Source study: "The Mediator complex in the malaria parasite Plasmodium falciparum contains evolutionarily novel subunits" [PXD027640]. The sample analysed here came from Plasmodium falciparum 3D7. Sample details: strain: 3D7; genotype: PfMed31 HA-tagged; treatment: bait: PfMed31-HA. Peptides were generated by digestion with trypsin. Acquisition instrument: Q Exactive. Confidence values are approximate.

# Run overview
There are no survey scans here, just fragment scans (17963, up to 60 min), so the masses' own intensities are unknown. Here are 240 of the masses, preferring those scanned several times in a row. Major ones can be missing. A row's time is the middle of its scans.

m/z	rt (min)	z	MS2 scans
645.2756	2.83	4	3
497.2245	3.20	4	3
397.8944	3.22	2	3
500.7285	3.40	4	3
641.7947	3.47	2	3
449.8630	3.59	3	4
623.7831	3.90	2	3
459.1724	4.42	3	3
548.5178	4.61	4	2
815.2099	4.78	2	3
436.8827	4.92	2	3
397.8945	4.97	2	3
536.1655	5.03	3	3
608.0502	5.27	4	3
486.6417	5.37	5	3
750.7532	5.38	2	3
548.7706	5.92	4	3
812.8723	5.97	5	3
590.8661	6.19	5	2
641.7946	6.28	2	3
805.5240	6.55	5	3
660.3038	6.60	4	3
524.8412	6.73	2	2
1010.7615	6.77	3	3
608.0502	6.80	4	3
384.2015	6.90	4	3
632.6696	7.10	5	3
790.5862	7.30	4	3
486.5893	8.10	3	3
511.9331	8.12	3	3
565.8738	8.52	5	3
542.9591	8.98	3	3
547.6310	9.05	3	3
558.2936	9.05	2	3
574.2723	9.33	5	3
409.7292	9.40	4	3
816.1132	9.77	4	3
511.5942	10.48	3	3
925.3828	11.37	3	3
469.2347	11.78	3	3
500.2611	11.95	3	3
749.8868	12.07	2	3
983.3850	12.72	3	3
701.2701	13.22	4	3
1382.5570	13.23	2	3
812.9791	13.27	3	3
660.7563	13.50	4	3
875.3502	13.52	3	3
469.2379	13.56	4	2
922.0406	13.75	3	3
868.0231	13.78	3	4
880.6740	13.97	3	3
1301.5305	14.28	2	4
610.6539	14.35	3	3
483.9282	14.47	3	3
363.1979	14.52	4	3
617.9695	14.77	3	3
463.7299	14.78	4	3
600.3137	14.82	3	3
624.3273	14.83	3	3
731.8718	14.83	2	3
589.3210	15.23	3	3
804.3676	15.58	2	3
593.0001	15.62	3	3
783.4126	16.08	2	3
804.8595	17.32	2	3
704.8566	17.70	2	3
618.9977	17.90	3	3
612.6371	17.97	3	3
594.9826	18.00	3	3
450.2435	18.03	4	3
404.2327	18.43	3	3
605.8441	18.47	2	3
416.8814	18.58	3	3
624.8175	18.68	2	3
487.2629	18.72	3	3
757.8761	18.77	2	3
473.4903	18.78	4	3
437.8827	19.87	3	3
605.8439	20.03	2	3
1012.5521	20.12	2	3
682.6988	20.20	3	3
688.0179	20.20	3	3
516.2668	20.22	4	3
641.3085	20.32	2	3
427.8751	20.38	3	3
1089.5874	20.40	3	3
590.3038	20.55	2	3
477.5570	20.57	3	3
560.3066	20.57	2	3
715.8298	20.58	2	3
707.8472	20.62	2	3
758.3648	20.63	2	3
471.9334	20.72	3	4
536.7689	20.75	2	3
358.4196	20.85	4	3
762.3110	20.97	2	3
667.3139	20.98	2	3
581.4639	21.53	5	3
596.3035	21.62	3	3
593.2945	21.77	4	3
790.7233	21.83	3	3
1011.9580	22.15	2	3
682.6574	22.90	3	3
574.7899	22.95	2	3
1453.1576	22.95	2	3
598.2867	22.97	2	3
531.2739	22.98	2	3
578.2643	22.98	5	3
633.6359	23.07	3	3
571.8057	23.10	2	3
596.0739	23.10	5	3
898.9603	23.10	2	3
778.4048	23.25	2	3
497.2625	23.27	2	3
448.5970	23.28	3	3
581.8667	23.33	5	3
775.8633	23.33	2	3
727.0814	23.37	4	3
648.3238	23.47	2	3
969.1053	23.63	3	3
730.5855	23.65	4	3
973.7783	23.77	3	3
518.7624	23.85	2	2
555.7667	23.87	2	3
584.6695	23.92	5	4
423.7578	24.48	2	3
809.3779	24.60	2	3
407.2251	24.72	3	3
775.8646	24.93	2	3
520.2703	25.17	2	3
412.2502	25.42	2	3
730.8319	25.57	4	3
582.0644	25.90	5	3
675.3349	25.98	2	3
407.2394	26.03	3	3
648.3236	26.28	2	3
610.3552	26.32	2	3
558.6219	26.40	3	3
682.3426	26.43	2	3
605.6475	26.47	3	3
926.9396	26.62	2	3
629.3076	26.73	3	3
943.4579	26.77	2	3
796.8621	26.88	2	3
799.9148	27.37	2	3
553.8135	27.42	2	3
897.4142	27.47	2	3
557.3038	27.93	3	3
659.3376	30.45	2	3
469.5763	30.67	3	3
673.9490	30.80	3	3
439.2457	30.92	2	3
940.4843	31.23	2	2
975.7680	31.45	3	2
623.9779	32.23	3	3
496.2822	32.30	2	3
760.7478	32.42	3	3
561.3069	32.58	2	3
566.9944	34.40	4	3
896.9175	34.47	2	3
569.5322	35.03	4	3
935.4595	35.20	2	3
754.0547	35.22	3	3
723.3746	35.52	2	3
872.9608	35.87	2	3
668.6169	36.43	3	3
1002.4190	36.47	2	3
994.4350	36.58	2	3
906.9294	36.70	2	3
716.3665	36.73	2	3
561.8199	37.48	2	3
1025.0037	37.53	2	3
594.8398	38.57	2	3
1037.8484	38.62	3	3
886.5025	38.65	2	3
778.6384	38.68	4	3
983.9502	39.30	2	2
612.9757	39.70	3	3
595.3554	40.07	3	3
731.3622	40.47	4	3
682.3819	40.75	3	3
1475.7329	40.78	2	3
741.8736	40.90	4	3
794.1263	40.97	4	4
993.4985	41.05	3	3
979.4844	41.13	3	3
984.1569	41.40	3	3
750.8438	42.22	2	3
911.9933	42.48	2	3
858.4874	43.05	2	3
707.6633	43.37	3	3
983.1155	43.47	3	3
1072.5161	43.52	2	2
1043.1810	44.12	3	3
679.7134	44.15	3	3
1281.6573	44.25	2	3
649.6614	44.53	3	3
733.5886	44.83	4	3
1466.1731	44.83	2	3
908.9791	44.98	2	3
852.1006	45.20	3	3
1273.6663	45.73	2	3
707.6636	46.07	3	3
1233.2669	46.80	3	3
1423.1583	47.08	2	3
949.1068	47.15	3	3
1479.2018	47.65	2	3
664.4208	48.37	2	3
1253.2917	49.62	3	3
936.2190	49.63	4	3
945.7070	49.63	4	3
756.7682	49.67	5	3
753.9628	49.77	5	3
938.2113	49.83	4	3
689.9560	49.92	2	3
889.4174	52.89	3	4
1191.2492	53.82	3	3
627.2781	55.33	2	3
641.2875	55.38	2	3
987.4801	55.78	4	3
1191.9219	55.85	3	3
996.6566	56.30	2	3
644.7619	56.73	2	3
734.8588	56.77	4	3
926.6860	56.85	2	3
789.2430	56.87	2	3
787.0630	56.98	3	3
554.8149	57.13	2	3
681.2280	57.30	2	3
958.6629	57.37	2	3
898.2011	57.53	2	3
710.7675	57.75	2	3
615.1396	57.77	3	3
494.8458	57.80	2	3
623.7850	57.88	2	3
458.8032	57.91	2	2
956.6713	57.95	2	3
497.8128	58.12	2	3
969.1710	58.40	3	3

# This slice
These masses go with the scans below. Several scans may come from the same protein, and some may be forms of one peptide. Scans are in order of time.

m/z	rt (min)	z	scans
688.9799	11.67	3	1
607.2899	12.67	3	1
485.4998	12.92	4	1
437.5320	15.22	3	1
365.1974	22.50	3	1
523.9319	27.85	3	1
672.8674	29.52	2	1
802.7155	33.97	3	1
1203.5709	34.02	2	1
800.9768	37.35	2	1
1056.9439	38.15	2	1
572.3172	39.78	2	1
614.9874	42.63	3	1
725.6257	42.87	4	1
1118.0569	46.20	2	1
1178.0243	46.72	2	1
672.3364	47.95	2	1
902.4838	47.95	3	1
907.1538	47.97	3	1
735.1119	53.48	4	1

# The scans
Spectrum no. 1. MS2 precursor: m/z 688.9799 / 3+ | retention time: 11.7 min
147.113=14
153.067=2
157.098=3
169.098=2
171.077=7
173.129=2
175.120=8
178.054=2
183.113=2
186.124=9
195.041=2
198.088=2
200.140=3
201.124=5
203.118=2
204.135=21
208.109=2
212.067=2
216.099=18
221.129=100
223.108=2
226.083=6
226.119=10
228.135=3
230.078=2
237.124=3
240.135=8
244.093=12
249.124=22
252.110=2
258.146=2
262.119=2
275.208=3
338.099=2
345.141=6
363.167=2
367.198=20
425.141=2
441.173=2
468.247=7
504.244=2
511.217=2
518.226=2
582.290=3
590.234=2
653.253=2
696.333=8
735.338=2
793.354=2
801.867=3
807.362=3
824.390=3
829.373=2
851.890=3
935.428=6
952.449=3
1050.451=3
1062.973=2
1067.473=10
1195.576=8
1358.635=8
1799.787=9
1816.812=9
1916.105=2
Marked peaks: {"147.11": "y1", "204.14": "y2", "367.20": "y3", "468.25": "y4", "582.29": "y5", "696.33": "y6", "824.39": "y7", "952.45": "y8", "1067.47": "y9", "1195.58": "y10", "1358.64": "y11", "851.89": "y14²⁺", "1816.81": "y15", "249.12": "b2", "363.17": "b3", "186.12": "y2-H2O", "807.36": "y7-NH3", "935.43": "y8-NH3", "1050.45": "y9-NH3", "735.34": "y12-H2O²⁺", "1799.79": "y15-NH3", "221.13": "a2", "198.09": "internal NT-H2O", "216.10": "internal NT", "226.08": "internal NE-H2O", "244.09": "internal NE", "262.12": "internal FN", "345.14": "internal TNE"}
Putative peptide: TFNTNEYKDQQNNTYGK
Confidence in the match: 0.99
Source protein: Sas10 domain-containing protein, putative (PF3D7_1358100, A0A5K1K911)

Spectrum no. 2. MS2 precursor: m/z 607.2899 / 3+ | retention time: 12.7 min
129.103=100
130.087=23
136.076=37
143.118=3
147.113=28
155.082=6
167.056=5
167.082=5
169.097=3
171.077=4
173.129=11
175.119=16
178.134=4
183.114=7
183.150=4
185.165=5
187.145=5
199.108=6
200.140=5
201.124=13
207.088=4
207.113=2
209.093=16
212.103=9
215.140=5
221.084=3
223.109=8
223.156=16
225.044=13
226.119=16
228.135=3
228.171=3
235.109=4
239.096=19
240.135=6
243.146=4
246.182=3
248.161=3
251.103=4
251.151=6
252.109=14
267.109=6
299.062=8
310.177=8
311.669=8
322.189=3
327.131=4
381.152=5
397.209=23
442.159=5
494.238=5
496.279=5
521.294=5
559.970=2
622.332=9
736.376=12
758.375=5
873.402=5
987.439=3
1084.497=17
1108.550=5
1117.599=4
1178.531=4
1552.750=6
Marked peaks: {"147.11": "y1", "310.18": "y2", "397.21": "y3", "199.11": "y3²⁺", "496.28": "y4", "758.38": "y6", "873.40": "y7", "987.44": "y8", "1084.50": "y9", "243.15": "b2", "622.33": "b5", "311.67": "b5²⁺", "736.38": "b6", "129.10": "y1-H2O", "130.09": "y1-NH3", "226.12": "b2-NH3", "327.13": "internal PND", "381.15": "internal EHN", "442.16": "internal PNDD", "494.24": "internal LEHN", "136.08": "imm Y"}
Putative peptide: NKLEHNPNDDFVSYK
Confidence in the match: 0.99
Source protein: Sas10 domain-containing protein, putative (PF3D7_1358100, A0A5K1K911)

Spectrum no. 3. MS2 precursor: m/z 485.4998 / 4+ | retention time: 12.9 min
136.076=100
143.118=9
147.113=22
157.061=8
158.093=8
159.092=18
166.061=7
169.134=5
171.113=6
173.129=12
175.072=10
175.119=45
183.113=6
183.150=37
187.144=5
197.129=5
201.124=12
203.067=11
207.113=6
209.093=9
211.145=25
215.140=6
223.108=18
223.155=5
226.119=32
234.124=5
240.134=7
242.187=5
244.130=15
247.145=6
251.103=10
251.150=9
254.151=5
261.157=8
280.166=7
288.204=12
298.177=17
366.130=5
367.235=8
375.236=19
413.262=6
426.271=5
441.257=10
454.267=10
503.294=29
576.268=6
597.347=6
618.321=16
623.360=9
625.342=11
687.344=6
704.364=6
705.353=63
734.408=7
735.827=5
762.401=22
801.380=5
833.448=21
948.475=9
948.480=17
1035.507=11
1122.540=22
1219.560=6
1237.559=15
Marked peaks: {"175.12": "y1", "288.20": "y2", "375.24": "y3", "503.29": "y4", "618.32": "y5", "705.35": "y6", "833.45": "y7", "948.48": "y8", "1035.51": "y9", "1122.54": "y10", "1237.56": "y11", "242.19": "b2", "158.09": "y1-NH3", "687.34": "y6-H2O", "1219.56": "y11-H2O", "735.83": "y13-NH3²⁺", "157.06": "internal SS-H2O", "173.13": "internal LS-CO", "175.07": "internal SS", "183.11": "internal LS-H2O", "183.15": "internal PL-CO", "201.12": "internal LS", "203.07": "internal DS", "211.15": "internal PL", "223.11": "internal SY-CO", "244.13": "internal DK", "251.10": "internal SY", "280.17": "internal PLS-H2O", "298.18": "internal PLS", "366.13": "internal SYD", "426.27": "internal KPLS", "576.27": "internal PLSYD", "136.08": "imm Y"}
Putative peptide: IKPLSYDSSDKSDQSLR
Confidence in the match: 0.99
Source protein: Uncharacterized protein (PF3D7_1002900, Q8IK07)

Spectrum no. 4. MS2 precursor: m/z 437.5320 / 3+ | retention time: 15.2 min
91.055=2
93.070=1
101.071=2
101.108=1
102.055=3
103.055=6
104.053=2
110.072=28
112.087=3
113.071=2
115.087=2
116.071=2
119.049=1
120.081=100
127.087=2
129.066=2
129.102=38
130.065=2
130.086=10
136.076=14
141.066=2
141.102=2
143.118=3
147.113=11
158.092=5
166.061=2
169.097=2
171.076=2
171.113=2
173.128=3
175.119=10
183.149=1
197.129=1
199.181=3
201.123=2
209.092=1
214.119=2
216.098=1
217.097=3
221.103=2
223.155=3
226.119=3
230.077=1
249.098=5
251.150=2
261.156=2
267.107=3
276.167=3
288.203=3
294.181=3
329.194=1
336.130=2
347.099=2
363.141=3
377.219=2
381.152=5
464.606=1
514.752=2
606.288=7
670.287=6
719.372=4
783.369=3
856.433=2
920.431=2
Marked peaks: {"147.11": "y1", "294.18": "y2", "670.29": "y6", "783.37": "y7", "920.43": "y8", "129.10": "y1-H2O", "130.09": "y1-NH3", "377.22": "y3-CH4SO", "606.29": "y6-CH4SO", "719.37": "y7-CH4SO", "856.43": "y8-CH4SO", "143.12": "internal IG-CO", "171.11": "internal IG", "223.16": "internal HI-CO", "230.08": "internal GGD", "249.10": "internal EH-H2O", "251.15": "internal HI", "267.11": "internal EH", "363.14": "internal NEH-H2O", "381.15": "internal NEH", "101.11": "imm K", "102.06": "imm E", "104.05": "imm M", "110.07": "imm H", "120.08": "imm F"}
Putative peptide: FNEHIGGDM(+15.99)FK
Confidence in the match: 0.99
Source protein: Autophagy-related protein 18 (PF3D7_1012900, Q8IJR6)

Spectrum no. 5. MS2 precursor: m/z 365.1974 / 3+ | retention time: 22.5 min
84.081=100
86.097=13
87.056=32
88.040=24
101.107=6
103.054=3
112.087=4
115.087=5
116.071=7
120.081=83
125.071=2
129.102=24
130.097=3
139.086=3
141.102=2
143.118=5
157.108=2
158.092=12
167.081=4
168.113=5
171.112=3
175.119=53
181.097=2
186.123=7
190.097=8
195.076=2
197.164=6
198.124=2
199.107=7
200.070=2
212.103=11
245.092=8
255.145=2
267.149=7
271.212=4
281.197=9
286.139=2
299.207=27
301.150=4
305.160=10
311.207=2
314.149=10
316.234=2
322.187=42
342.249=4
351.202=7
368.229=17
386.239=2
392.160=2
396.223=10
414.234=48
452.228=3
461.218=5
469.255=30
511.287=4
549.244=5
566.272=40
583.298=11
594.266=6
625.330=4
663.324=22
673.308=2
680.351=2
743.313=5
Marked peaks: {"175.12": "y1", "322.19": "y2", "469.26": "y3", "583.30": "y4", "680.35": "y5", "186.12": "b2", "299.21": "b3", "414.23": "b4", "511.29": "b5", "625.33": "b6", "157.11": "y1-H2O", "158.09": "y1-NH3", "305.16": "y2-NH3", "452.23": "y3-NH3", "566.27": "y4-NH3", "663.32": "y5-NH3", "168.11": "b2-H2O", "281.20": "b3-H2O", "141.10": "b3-H2O²⁺", "396.22": "b4-H2O", "199.11": "b4-NH3²⁺", "101.11": "a1", "271.21": "a3", "386.24": "a4", "143.12": "internal GL-CO", "171.11": "internal GL", "212.10": "internal PN", "286.14": "internal GLD", "84.08": "imm K-NH3", "86.10": "imm L/I", "87.06": "imm N", "88.04": "imm D", "112.09": "imm R-NH3", "120.08": "imm F"}
Putative peptide: KGLDPNFFR
Confidence in the match: 0.99
Source protein: 60S ribosomal protein L29 (PF3D7_1460300, C6S3J6)

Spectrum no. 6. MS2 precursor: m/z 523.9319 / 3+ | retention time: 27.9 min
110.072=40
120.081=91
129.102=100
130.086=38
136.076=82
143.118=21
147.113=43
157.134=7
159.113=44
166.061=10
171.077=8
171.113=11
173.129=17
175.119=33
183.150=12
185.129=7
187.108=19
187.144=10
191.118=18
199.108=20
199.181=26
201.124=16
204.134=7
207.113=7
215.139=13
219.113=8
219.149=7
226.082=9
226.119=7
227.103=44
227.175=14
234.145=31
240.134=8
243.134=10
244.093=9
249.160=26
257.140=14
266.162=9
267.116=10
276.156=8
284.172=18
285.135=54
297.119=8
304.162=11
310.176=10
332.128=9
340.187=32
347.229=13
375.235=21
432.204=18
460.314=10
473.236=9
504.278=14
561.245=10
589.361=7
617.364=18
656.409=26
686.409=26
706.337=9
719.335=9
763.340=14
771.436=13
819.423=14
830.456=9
Marked peaks: {"147.11": "y1", "276.16": "y2", "473.24": "b4", "129.10": "y1-H2O", "130.09": "y1-NH3", "719.34": "b6-H2O", "136.08": "imm Y"}
Putative peptide: KTNEYTLMEAIEK
Confidence in the match: 0.90
Source protein: 50S ribosomal protein L1, apicoplast, putative (PF3D7_1210000, Q8I5U9)

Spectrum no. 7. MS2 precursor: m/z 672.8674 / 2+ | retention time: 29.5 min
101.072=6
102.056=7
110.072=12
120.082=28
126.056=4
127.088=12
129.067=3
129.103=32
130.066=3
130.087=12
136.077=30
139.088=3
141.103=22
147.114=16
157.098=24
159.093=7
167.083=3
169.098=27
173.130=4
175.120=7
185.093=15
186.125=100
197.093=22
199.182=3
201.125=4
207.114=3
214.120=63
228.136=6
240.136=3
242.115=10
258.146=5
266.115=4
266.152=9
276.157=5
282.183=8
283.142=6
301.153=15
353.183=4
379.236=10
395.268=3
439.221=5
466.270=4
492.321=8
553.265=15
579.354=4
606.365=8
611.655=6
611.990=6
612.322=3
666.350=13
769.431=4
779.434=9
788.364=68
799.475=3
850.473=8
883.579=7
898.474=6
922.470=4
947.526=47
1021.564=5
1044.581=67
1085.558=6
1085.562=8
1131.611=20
Marked peaks: {"147.11": "y1", "276.16": "y2", "439.22": "y3", "553.27": "y4", "666.35": "y5", "779.43": "y6", "850.47": "y7", "947.53": "y8", "1044.58": "y9", "1131.61": "y10", "214.12": "b2", "301.15": "b3", "129.10": "y1-H2O", "130.09": "y1-NH3", "258.15": "y2-H2O", "197.09": "b2-NH3", "283.14": "b3-H2O", "186.13": "a2", "141.10": "internal PA-CO", "157.10": "internal SP-CO", "167.08": "internal SP-H2O", "169.10": "internal PA", "185.09": "internal SP", "228.14": "internal LN", "266.15": "internal PPA", "282.18": "internal PAL", "353.18": "internal SPPA", "379.24": "internal PPAL", "395.27": "internal PALL", "492.32": "internal PPALL", "606.37": "internal PPALLN", "102.06": "imm E", "136.08": "imm Y"}
Putative peptide: NVSPPALLNYEK
Confidence in the match: 0.90
Source protein: Autophagy-related protein 18 (PF3D7_1012900, Q8IJR6)

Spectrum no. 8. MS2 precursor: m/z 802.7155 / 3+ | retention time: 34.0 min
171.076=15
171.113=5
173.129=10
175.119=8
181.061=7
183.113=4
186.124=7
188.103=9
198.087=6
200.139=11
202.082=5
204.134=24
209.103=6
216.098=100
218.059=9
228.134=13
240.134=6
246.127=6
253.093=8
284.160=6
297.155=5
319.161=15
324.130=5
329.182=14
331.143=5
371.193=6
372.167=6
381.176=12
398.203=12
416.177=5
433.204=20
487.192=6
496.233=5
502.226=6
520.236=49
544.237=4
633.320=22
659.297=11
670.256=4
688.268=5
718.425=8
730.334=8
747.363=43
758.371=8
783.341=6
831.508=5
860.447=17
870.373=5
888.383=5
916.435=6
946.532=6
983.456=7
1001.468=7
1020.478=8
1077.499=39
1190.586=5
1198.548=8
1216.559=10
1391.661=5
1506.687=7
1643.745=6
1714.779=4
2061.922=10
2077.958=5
Marked peaks: {"204.13": "y2", "319.16": "y3", "433.20": "y4", "520.24": "y5", "633.32": "y6", "747.36": "y7", "860.45": "y8", "1020.48": "y9", "1077.50": "y10", "1190.59": "y11", "1391.66": "y13", "1506.69": "y14", "1643.75": "y15", "1714.78": "y16", "2077.96": "y19", "216.10": "b2", "329.18": "b3", "1216.56": "b11", "186.12": "y2-H2O", "416.18": "y4-NH3", "502.23": "y5-H2O", "730.33": "y7-NH3", "198.09": "b2-H2O", "398.20": "b4-H2O", "1198.55": "b11-H2O", "188.10": "a2", "171.11": "internal IG", "200.14": "internal NL-CO", "202.08": "internal NS", "209.10": "internal AH", "218.06": "internal GC(+57.02)", "228.13": "internal NL", "253.09": "internal HD", "324.13": "internal AHD", "331.14": "internal IGC(+57.02)", "372.17": "internal YAH", "487.19": "internal YAHD"}
Putative peptide: TNLSIYAHDNSIGC(+57.02)INLSNDGK
Confidence in the match: 0.99
Source protein: Autophagy-related protein 18 (PF3D7_1012900, Q8IJR6)

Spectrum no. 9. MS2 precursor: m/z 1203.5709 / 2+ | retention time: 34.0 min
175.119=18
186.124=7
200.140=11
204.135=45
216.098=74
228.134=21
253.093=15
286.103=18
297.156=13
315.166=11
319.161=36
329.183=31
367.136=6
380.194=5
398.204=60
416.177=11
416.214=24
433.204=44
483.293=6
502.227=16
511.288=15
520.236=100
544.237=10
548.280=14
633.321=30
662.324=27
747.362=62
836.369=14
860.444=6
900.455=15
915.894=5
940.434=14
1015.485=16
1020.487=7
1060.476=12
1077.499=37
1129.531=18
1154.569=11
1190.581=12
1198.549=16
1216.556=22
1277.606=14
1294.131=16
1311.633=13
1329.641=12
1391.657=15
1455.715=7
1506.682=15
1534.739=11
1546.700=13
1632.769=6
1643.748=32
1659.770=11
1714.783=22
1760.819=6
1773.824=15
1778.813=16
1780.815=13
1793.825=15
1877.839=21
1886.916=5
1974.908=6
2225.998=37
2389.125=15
Same neutral mass as scan 8, in a different charge state and at about the same time. Recurring here: that scan's y8, y9, y10, y11, y13, y14, y15 and y16.
Marked peaks: {"204.14": "y2", "319.16": "y3", "433.20": "y4", "520.24": "y5", "633.32": "y6", "747.36": "y7", "860.44": "y8", "1020.49": "y9", "1077.50": "y10", "1190.58": "y11", "1277.61": "y12", "1391.66": "y13", "1506.68": "y14", "1643.75": "y15", "1714.78": "y16", "1877.84": "y17", "216.10": "b2", "329.18": "b3", "416.21": "b4", "900.46": "b8", "1015.49": "b9", "1129.53": "b10", "1216.56": "b11", "1329.64": "b12", "1546.70": "b14", "1659.77": "b15", "1773.82": "b16", "1886.92": "b17", "186.12": "y2-H2O", "416.18": "y4-NH3", "502.23": "y5-H2O", "1060.48": "y10-NH3", "398.20": "b4-H2O", "511.29": "b5-H2O", "1198.55": "b11-H2O", "1311.63": "b12-H2O", "200.14": "internal NL-CO", "228.13": "internal NL", "253.09": "internal HD", "297.16": "internal NLS-H2O", "315.17": "internal NLS", "367.14": "internal HDN"}
Putative peptide: TNLSIYAHDNSIGC(+57.02)INLSNDGK
Confidence in the match: 0.99
Source protein: Autophagy-related protein 18 (PF3D7_1012900, Q8IJR6)

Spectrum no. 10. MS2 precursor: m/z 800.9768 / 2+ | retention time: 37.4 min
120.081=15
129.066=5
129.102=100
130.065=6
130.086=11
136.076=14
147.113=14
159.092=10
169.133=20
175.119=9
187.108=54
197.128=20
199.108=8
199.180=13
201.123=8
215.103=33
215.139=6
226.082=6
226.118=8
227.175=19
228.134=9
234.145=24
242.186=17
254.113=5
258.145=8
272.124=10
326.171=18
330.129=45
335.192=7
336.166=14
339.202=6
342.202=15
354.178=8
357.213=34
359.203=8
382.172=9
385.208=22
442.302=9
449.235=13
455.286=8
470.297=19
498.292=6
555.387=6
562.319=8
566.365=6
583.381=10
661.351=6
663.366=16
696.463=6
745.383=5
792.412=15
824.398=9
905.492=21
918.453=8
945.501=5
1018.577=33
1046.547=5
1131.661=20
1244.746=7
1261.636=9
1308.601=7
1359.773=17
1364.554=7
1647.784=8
Marked peaks: {"147.11": "y1", "234.15": "y2", "335.19": "y3", "449.24": "y4", "562.32": "y5", "663.37": "y6", "792.41": "y7", "905.49": "y8", "1018.58": "y9", "1131.66": "y10", "1244.75": "y11", "1359.77": "y12", "242.19": "b2", "357.21": "b3", "470.30": "b4", "583.38": "b5", "696.46": "b6", "129.10": "y1-H2O", "130.09": "y1-NH3", "339.20": "b3-H2O", "442.30": "a4", "555.39": "a5", "342.20": "internal DII", "455.29": "internal DIIL"}
Putative peptide: LKDIILLETLNTSK
Confidence in the match: 0.99
Source protein: Autophagy-related protein 18 (PF3D7_1012900, Q8IJR6)
Probably mixed in: DVDVPVEPEINFEAADKEEQK (3+), giving b2 215.10, b3 330.13, y5 661.35, y8 918.45, y11 1308.60, y14 1647.78

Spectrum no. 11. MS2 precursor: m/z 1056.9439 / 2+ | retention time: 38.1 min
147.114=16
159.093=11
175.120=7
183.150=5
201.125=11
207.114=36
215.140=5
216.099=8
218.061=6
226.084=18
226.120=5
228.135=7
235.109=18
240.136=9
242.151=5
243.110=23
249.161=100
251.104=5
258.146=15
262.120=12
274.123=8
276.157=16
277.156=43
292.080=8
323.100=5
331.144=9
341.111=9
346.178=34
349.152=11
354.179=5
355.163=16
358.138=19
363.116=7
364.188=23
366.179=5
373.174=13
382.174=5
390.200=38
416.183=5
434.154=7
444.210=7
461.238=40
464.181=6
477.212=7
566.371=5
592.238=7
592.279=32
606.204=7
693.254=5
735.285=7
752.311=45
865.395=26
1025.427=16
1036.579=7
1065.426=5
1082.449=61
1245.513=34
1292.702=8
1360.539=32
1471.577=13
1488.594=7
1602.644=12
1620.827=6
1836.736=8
Marked peaks: {"147.11": "y1", "276.16": "y2", "390.20": "y3", "461.24": "y4", "592.28": "y5", "752.31": "y6", "865.40": "y7", "1025.43": "y8", "1082.45": "y9", "1245.51": "y10", "1360.54": "y11", "1488.59": "y12", "1602.64": "y13", "1836.74": "y15", "277.16": "b2", "364.19": "b3", "258.15": "y2-H2O", "373.17": "y3-NH3", "444.21": "y4-NH3", "735.29": "y6-NH3", "1065.43": "y9-NH3", "1471.58": "y12-NH3", "346.18": "b3-H2O", "249.16": "a2", "201.13": "internal IS", "207.11": "internal SF-CO", "218.06": "internal GC(+57.02)", "235.11": "internal SF", "243.11": "internal NQ", "262.12": "internal FN", "274.12": "internal C(+57.02)L", "292.08": "internal C(+57.02)M", "331.14": "internal GC(+57.02)L", "349.15": "internal SFN", "358.14": "internal NQD", "363.12": "internal C(+57.02)MA", "434.15": "internal C(+57.02)LC(+57.02)", "464.18": "internal QDYG", "477.21": "internal SFNQ"}
Putative peptide: YISFNQDYGC(+57.02)LC(+57.02)MANEK
Confidence in the match: 0.99
Source protein: Autophagy-related protein 18 (PF3D7_1012900, Q8IJR6)

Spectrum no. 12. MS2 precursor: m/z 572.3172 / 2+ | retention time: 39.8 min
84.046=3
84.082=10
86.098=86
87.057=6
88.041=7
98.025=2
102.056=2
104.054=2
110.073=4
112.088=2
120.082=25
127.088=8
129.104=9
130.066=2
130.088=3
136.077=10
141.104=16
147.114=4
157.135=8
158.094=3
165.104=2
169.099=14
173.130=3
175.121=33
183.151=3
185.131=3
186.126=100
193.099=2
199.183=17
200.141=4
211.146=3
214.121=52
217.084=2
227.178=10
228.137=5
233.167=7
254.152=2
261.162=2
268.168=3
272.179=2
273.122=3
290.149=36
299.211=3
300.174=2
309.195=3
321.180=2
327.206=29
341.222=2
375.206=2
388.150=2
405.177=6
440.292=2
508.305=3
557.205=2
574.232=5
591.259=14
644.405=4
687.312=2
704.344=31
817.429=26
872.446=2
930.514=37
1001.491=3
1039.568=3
Marked peaks: {"175.12": "y1", "290.15": "y2", "405.18": "y3", "591.26": "y4", "704.34": "y5", "817.43": "y6", "930.51": "y7", "214.12": "b2", "327.21": "b3", "440.29": "b4", "158.09": "y1-NH3", "273.12": "y2-NH3", "388.15": "y3-NH3", "574.23": "y4-NH3", "687.31": "y5-NH3", "309.20": "b3-H2O", "87.06": "a1", "186.13": "a2", "299.21": "a3", "199.18": "internal LI-CO", "227.18": "internal LI", "272.18": "internal IW-CO", "300.17": "internal IW", "86.10": "imm L/I", "88.04": "imm D", "112.09": "imm R-NH3"}
Putative peptide: NVLIIWDDR
Confidence in the match: 0.90
Source protein: Autophagy-related protein 18 (PF3D7_1012900, Q8IJR6)

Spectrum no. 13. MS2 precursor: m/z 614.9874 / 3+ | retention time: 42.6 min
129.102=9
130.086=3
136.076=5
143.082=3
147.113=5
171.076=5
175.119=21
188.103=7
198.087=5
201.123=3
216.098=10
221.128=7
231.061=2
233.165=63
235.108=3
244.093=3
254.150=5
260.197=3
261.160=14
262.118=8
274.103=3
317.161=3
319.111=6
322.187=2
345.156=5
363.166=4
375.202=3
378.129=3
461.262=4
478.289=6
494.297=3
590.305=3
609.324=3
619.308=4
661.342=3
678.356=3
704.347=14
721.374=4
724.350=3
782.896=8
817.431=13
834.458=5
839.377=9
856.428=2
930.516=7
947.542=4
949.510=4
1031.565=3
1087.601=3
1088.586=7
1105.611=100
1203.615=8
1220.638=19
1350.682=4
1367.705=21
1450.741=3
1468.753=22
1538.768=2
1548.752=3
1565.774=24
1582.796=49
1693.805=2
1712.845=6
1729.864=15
Marked peaks: {"175.12": "y1", "478.29": "y3", "721.37": "y5", "834.46": "y6", "947.54": "y7", "1105.61": "y9", "1220.64": "y10", "1367.71": "y11", "1468.75": "y12", "1582.80": "y13", "1729.86": "y14", "261.16": "b2", "375.20": "b3", "461.26": "y3-NH3", "590.31": "y4-NH3", "704.35": "y5-NH3", "817.43": "y6-NH3", "930.52": "y7-NH3", "1031.57": "y8-NH3", "1087.60": "y9-H2O", "1088.59": "y9-NH3", "1203.62": "y10-NH3", "1350.68": "y11-NH3", "1450.74": "y12-H2O", "1565.77": "y13-NH3", "782.90": "y13-H2O²⁺", "1712.85": "y14-NH3", "856.43": "y14-H2O²⁺", "233.17": "a2", "188.10": "internal NT-CO", "198.09": "internal NT-H2O", "216.10": "internal NT", "244.09": "internal NE", "262.12": "internal FN", "274.10": "internal DGT", "345.16": "internal FNT-H2O", "363.17": "internal FNT"}
Putative peptide: LFNTFDGTLLNEFRR
Confidence in the match: 0.99
Source protein: Autophagy-related protein 18 (PF3D7_1012900, Q8IJR6)

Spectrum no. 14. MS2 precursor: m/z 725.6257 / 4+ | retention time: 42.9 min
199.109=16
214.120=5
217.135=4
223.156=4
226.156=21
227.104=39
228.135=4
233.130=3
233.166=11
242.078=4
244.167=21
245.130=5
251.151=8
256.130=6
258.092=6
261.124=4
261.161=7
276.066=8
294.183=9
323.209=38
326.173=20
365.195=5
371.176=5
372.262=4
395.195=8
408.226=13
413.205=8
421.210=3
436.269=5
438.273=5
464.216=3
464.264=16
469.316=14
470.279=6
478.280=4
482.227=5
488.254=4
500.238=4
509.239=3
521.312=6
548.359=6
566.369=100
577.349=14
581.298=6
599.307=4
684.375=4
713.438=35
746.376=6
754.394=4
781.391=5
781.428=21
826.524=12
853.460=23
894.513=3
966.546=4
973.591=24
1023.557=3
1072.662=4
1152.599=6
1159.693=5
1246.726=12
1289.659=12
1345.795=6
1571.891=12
Marked peaks: {"294.18": "y2", "408.23": "y3", "521.31": "y4", "261.16": "y4²⁺", "684.38": "y5", "781.43": "y6", "894.51": "y7", "1023.56": "y8", "1152.60": "y9", "1289.66": "y10", "214.12": "b2", "464.26": "b4", "577.35": "b5", "853.46": "b7", "966.55": "b8", "436.27": "a4", "365.20": "internal NIH", "478.28": "internal NIHI", "488.25": "internal PYIN", "509.24": "internal IHEE"}
Putative peptide: VNIHIFEINSSENIHEELPYINFK
Confidence in the match: 0.90
Source protein: Autophagy-related protein 18 (PF3D7_1012900, Q8IJR6)

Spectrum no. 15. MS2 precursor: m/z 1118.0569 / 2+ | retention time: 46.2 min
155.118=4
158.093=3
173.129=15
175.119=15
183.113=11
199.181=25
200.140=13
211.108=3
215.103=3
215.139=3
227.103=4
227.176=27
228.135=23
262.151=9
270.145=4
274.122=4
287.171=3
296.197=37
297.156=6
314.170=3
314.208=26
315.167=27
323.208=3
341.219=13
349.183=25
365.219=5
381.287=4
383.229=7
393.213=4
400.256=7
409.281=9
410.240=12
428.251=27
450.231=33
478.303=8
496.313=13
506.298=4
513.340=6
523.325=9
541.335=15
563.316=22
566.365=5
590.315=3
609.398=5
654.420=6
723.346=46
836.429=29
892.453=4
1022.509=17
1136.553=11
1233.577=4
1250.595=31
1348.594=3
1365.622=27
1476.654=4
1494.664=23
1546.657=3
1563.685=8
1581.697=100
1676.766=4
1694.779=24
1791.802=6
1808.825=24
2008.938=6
Marked peaks: {"175.12": "y1", "262.15": "y2", "349.18": "y3", "450.23": "y4", "563.32": "y5", "723.35": "y6", "836.43": "y7", "1022.51": "y8", "1136.55": "y9", "1250.60": "y10", "1365.62": "y11", "1494.66": "y12", "1581.70": "y13", "1694.78": "y14", "1808.83": "y15", "2008.94": "y17", "227.18": "b2", "314.21": "b3", "541.34": "b5", "654.42": "b6", "158.09": "y1-NH3", "1233.58": "y10-NH3", "1348.59": "y11-NH3", "1476.65": "y12-H2O", "1563.69": "y13-H2O", "1676.77": "y14-H2O", "1791.80": "y15-NH3", "296.20": "b3-H2O", "409.28": "b4-H2O", "523.33": "b5-H2O", "199.18": "a2", "513.34": "a5", "200.14": "internal LN-CO", "215.14": "internal LT", "228.14": "internal LN", "274.12": "internal LC(+57.02)", "297.16": "internal SLN-H2O", "315.17": "internal SLN", "341.22": "internal LNI", "428.25": "internal LSLN"}
Putative peptide: ILSLNISEDNNWLC(+57.02)LTSSR
Confidence in the match: 0.99
Source protein: Autophagy-related protein 18 (PF3D7_1012900, Q8IJR6)

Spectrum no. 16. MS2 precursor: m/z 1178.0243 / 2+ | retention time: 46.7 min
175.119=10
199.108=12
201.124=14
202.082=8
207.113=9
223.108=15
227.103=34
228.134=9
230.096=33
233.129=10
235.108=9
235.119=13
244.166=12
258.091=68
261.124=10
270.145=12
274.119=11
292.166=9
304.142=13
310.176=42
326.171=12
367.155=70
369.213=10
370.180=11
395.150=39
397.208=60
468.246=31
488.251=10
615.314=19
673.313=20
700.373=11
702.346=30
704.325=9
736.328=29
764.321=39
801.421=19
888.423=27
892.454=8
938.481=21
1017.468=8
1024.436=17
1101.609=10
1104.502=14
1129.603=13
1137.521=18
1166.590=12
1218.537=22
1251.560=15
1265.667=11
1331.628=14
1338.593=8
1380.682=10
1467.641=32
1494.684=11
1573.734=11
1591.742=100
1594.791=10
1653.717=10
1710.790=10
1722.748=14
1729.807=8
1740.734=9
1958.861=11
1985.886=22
Marked peaks: {"310.18": "y2", "397.21": "y3", "468.25": "y4", "615.31": "y5", "702.35": "y6", "888.42": "y7", "1017.47": "y8", "1104.50": "y9", "1218.54": "y10", "1331.63": "y11", "1494.68": "y12", "1591.74": "y13", "1985.89": "y16", "370.18": "b3", "764.32": "b6", "1024.44": "b8", "1137.52": "b9", "1251.56": "b10", "1338.59": "b11", "1467.64": "b12", "1653.72": "b13", "1958.86": "b16", "292.17": "y2-H2O", "1573.73": "y13-H2O", "1710.79": "y14-H2O", "1722.75": "b14-H2O", "736.33": "a6", "202.08": "internal NS", "207.11": "internal SF-CO", "228.13": "internal LN", "230.10": "internal PC(+57.02)-CO", "233.13": "internal PY-CO", "235.11": "internal SF", "235.12": "internal HP", "258.09": "internal PC(+57.02)", "261.12": "internal PY", "274.12": "internal WS", "395.15": "internal PC(+57.02)H", "488.25": "internal PYLN", "704.33": "internal PYLNSE"}
Putative peptide: C(+39.99)LLPC(+57.02)HPYLNSEWSFASYK
Confidence in the match: 0.40
Next best: none of these, 0.60
Source protein: Autophagy-related protein 18 (PF3D7_1012900, Q8IJR6), if the peptide is right

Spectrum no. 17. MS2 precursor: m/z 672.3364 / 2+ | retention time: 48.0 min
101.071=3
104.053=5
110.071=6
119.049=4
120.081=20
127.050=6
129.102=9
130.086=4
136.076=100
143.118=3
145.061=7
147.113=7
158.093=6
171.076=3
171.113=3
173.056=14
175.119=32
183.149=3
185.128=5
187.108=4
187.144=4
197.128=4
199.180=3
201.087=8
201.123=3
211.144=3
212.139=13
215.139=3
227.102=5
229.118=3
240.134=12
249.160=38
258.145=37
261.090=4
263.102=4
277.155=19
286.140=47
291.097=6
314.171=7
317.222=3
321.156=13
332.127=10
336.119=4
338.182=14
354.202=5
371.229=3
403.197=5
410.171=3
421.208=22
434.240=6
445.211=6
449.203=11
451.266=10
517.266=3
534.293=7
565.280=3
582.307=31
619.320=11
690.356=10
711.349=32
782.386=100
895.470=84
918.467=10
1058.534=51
Marked peaks: {"175.12": "y1", "338.18": "y2", "451.27": "y3", "582.31": "y4", "711.35": "y5", "782.39": "y6", "895.47": "y7", "1058.53": "y8", "173.06": "b2", "286.14": "b3", "449.20": "b4", "158.09": "y1-NH3", "321.16": "y2-NH3", "434.24": "y3-NH3", "565.28": "y4-NH3", "145.06": "a2", "258.15": "a3", "421.21": "a4", "143.12": "internal GL-CO", "171.11": "internal GL", "185.13": "internal LA", "201.09": "internal AE", "249.16": "internal LY-CO", "261.09": "internal EM", "277.16": "internal LY", "314.17": "internal LAE", "332.13": "internal AEM", "445.21": "internal LAEM", "104.05": "imm M", "136.08": "imm Y"}
Putative peptide: N(+0.98)GLYLAEMLYR
Confidence in the match: 0.98
Source protein: Autophagy-related protein 18 (PF3D7_1012900, Q8IJR6)

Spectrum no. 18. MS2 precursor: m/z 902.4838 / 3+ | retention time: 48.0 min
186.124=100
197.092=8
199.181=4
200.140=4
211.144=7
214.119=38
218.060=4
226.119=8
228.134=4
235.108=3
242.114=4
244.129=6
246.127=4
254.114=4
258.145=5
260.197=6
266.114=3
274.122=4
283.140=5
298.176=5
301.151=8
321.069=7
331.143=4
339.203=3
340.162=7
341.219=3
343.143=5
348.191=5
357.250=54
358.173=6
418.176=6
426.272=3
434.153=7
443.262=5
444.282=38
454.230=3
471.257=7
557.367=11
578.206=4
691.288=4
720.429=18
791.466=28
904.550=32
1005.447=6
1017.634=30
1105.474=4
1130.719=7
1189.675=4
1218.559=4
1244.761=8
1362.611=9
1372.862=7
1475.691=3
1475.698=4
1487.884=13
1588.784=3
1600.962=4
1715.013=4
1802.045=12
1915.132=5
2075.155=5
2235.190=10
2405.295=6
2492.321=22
Marked peaks: {"260.20": "y2", "357.25": "y3", "444.28": "y4", "557.37": "y5", "720.43": "y6", "791.47": "y7", "904.55": "y8", "1017.63": "y9", "1130.72": "y10", "1244.76": "y11", "1372.86": "y12", "1487.88": "y13", "1600.96": "y14", "1715.01": "y15", "1802.05": "y16", "1915.13": "y17", "2075.16": "y18", "2235.19": "y19", "2405.30": "y21", "2492.32": "y22", "214.12": "b2", "301.15": "b3", "358.17": "b4", "471.26": "b5", "1105.47": "b10", "1218.56": "b11", "426.27": "y4-H2O", "197.09": "b2-NH3", "283.14": "b3-H2O", "340.16": "b4-H2O", "454.23": "b5-NH3", "186.12": "a2", "443.26": "a5", "200.14": "internal NI-CO", "211.14": "internal PI", "228.13": "internal NI", "235.11": "internal AY", "244.13": "internal DK", "246.13": "internal LC(+57.02)-CO", "258.15": "internal SGL", "274.12": "internal LC(+57.02)", "298.18": "internal LSP", "321.07": "internal C(+57.02)C(+57.02)", "331.14": "internal GLC(+57.02)", "341.22": "internal NII", "348.19": "internal IAY", "418.18": "internal SGLC(+57.02)", "434.15": "internal LC(+57.02)C(+57.02)"}
Putative peptide: NVSGLC(+57.02)C(+57.02)LSNIDKNIIIAYLSPIK
Confidence in the match: 0.99
Source protein: Autophagy-related protein 18 (PF3D7_1012900, Q8IJR6)

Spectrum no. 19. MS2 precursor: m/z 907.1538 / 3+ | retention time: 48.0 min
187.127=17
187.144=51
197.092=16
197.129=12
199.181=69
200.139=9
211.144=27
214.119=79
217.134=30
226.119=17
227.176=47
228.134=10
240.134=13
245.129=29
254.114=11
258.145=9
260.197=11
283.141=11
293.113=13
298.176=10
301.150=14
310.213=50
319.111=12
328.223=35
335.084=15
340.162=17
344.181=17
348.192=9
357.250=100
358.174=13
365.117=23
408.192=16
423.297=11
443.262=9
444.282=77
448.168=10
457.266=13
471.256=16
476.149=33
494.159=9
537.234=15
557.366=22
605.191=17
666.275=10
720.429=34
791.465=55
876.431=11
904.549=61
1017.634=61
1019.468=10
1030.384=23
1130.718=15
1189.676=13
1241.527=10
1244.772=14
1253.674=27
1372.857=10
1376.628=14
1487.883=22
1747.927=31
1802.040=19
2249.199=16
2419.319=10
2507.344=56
Against scan 18, this peptide measures about 14.01 Da heavier. Shared peaks include that scan's y7, y8, y9, y10, y11, y12, y13 and y16. Moved by the same mass: scan 18's y19 to 2249.20, y21 to 2419.32.
Marked peaks: {"260.20": "y2", "357.25": "y3", "444.28": "y4", "557.37": "y5", "720.43": "y6", "791.47": "y7", "904.55": "y8", "1017.63": "y9", "1130.72": "y10", "1244.77": "y11", "1372.86": "y12", "1487.88": "y13", "1802.04": "y16", "2249.20": "y19", "2419.32": "y21", "1253.67": "y22²⁺", "214.12": "b2", "301.15": "b3", "358.17": "b4", "471.26": "b5", "197.09": "b2-NH3", "283.14": "b3-H2O", "340.16": "b4-H2O", "443.26": "a5", "199.18": "internal II-CO", "200.14": "internal NI-CO", "211.14": "internal PI", "227.18": "internal II", "228.13": "internal NI", "240.13": "internal SGL-H2O", "258.15": "internal SGL", "298.18": "internal LSP", "335.08": "internal C(+71.04)C(+57.02)", "348.19": "internal IAY", "448.17": "internal LC(+71.04)C(+57.02)"}
Putative peptide: NVSGLC(+71.04)C(+57.02)LSNIDKNIIIAYLSPIK
Confidence in the match: 0.75
Next best: none of these, 0.25
Source protein: Autophagy-related protein 18 (PF3D7_1012900, Q8IJR6), if the peptide is right

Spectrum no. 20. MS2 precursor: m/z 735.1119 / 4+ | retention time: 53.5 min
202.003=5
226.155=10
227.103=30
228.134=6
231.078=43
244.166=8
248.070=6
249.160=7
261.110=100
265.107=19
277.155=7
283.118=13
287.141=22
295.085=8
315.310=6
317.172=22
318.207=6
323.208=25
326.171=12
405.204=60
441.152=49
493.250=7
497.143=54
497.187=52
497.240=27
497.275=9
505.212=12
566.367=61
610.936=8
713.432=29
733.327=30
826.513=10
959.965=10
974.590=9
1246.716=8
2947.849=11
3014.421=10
Marked peaks: none
Putative peptide: none found

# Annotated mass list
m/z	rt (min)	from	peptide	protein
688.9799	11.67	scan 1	TFNTNEYKDQQNNTYGK	Sas10 domain-containing protein, putative (A0A5K1K911)
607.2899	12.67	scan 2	NKLEHNPNDDFVSYK	Sas10 domain-containing protein, putative (A0A5K1K911)
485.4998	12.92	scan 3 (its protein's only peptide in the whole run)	IKPLSYDSSDKSDQSLR	Uncharacterized protein (Q8IK07) (rests on one peptide)
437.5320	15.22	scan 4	FNEHIGGDM(+15.99)FK	Autophagy-related protein 18 (Q8IJR6)
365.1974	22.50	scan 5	KGLDPNFFR	60S ribosomal protein L29 (C6S3J6)
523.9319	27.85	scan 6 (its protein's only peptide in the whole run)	KTNEYTLMEAIEK	50S ribosomal protein L1, apicoplast, putative (Q8I5U9) (rests on one peptide)
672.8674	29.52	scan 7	NVSPPALLNYEK	Autophagy-related protein 18 (Q8IJR6)
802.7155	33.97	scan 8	TNLSIYAHDNSIGC(+57.02)INLSNDGK	Autophagy-related protein 18 (Q8IJR6)
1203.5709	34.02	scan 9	TNLSIYAHDNSIGC(+57.02)INLSNDGK	Autophagy-related protein 18 (Q8IJR6)
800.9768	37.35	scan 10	LKDIILLETLNTSK	Autophagy-related protein 18 (Q8IJR6)
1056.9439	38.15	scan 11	YISFNQDYGC(+57.02)LC(+57.02)MANEK	Autophagy-related protein 18 (Q8IJR6)
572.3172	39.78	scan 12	NVLIIWDDR	Autophagy-related protein 18 (Q8IJR6)
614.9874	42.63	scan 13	LFNTFDGTLLNEFRR	Autophagy-related protein 18 (Q8IJR6)
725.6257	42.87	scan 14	VNIHIFEINSSENIHEELPYINFK	Autophagy-related protein 18 (Q8IJR6)
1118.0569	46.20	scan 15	ILSLNISEDNNWLC(+57.02)LTSSR	Autophagy-related protein 18 (Q8IJR6)
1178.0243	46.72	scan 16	C(+39.99)LLPC(+57.02)HPYLNSEWSFASYK (only a guess)	Autophagy-related protein 18 (Q8IJR6), if the peptide is right
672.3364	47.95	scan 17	N(+0.98)GLYLAEMLYR	Autophagy-related protein 18 (Q8IJR6)
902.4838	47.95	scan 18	NVSGLC(+57.02)C(+57.02)LSNIDKNIIIAYLSPIK	Autophagy-related protein 18 (Q8IJR6)
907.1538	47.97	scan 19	NVSGLC(+71.04)C(+57.02)LSNIDKNIIIAYLSPIK (uncertain)	Autophagy-related protein 18 (Q8IJR6), if the peptide is right
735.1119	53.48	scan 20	unknown	-

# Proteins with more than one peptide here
- Scans 1 and 2: 2 peptides of Sas10 domain-containing protein, putative (PF3D7_1358100, A0A5K1K911). These scans cover residues 573-587 and 596-612 of its 734 residues.
- Scans 4, 7, 8, 9, 10, 11, 12, 13, 14, 15, 17 and 18: 11 peptides of Autophagy-related protein 18 (PF3D7_1012900, Q8IJR6). These scans cover residues 11-27, 51-61, 81-89, 126-163, 166-211, 225-239, 246-264, 290-301 and 363-373 of its 380 residues. Scans 16 and 19 may belong here too.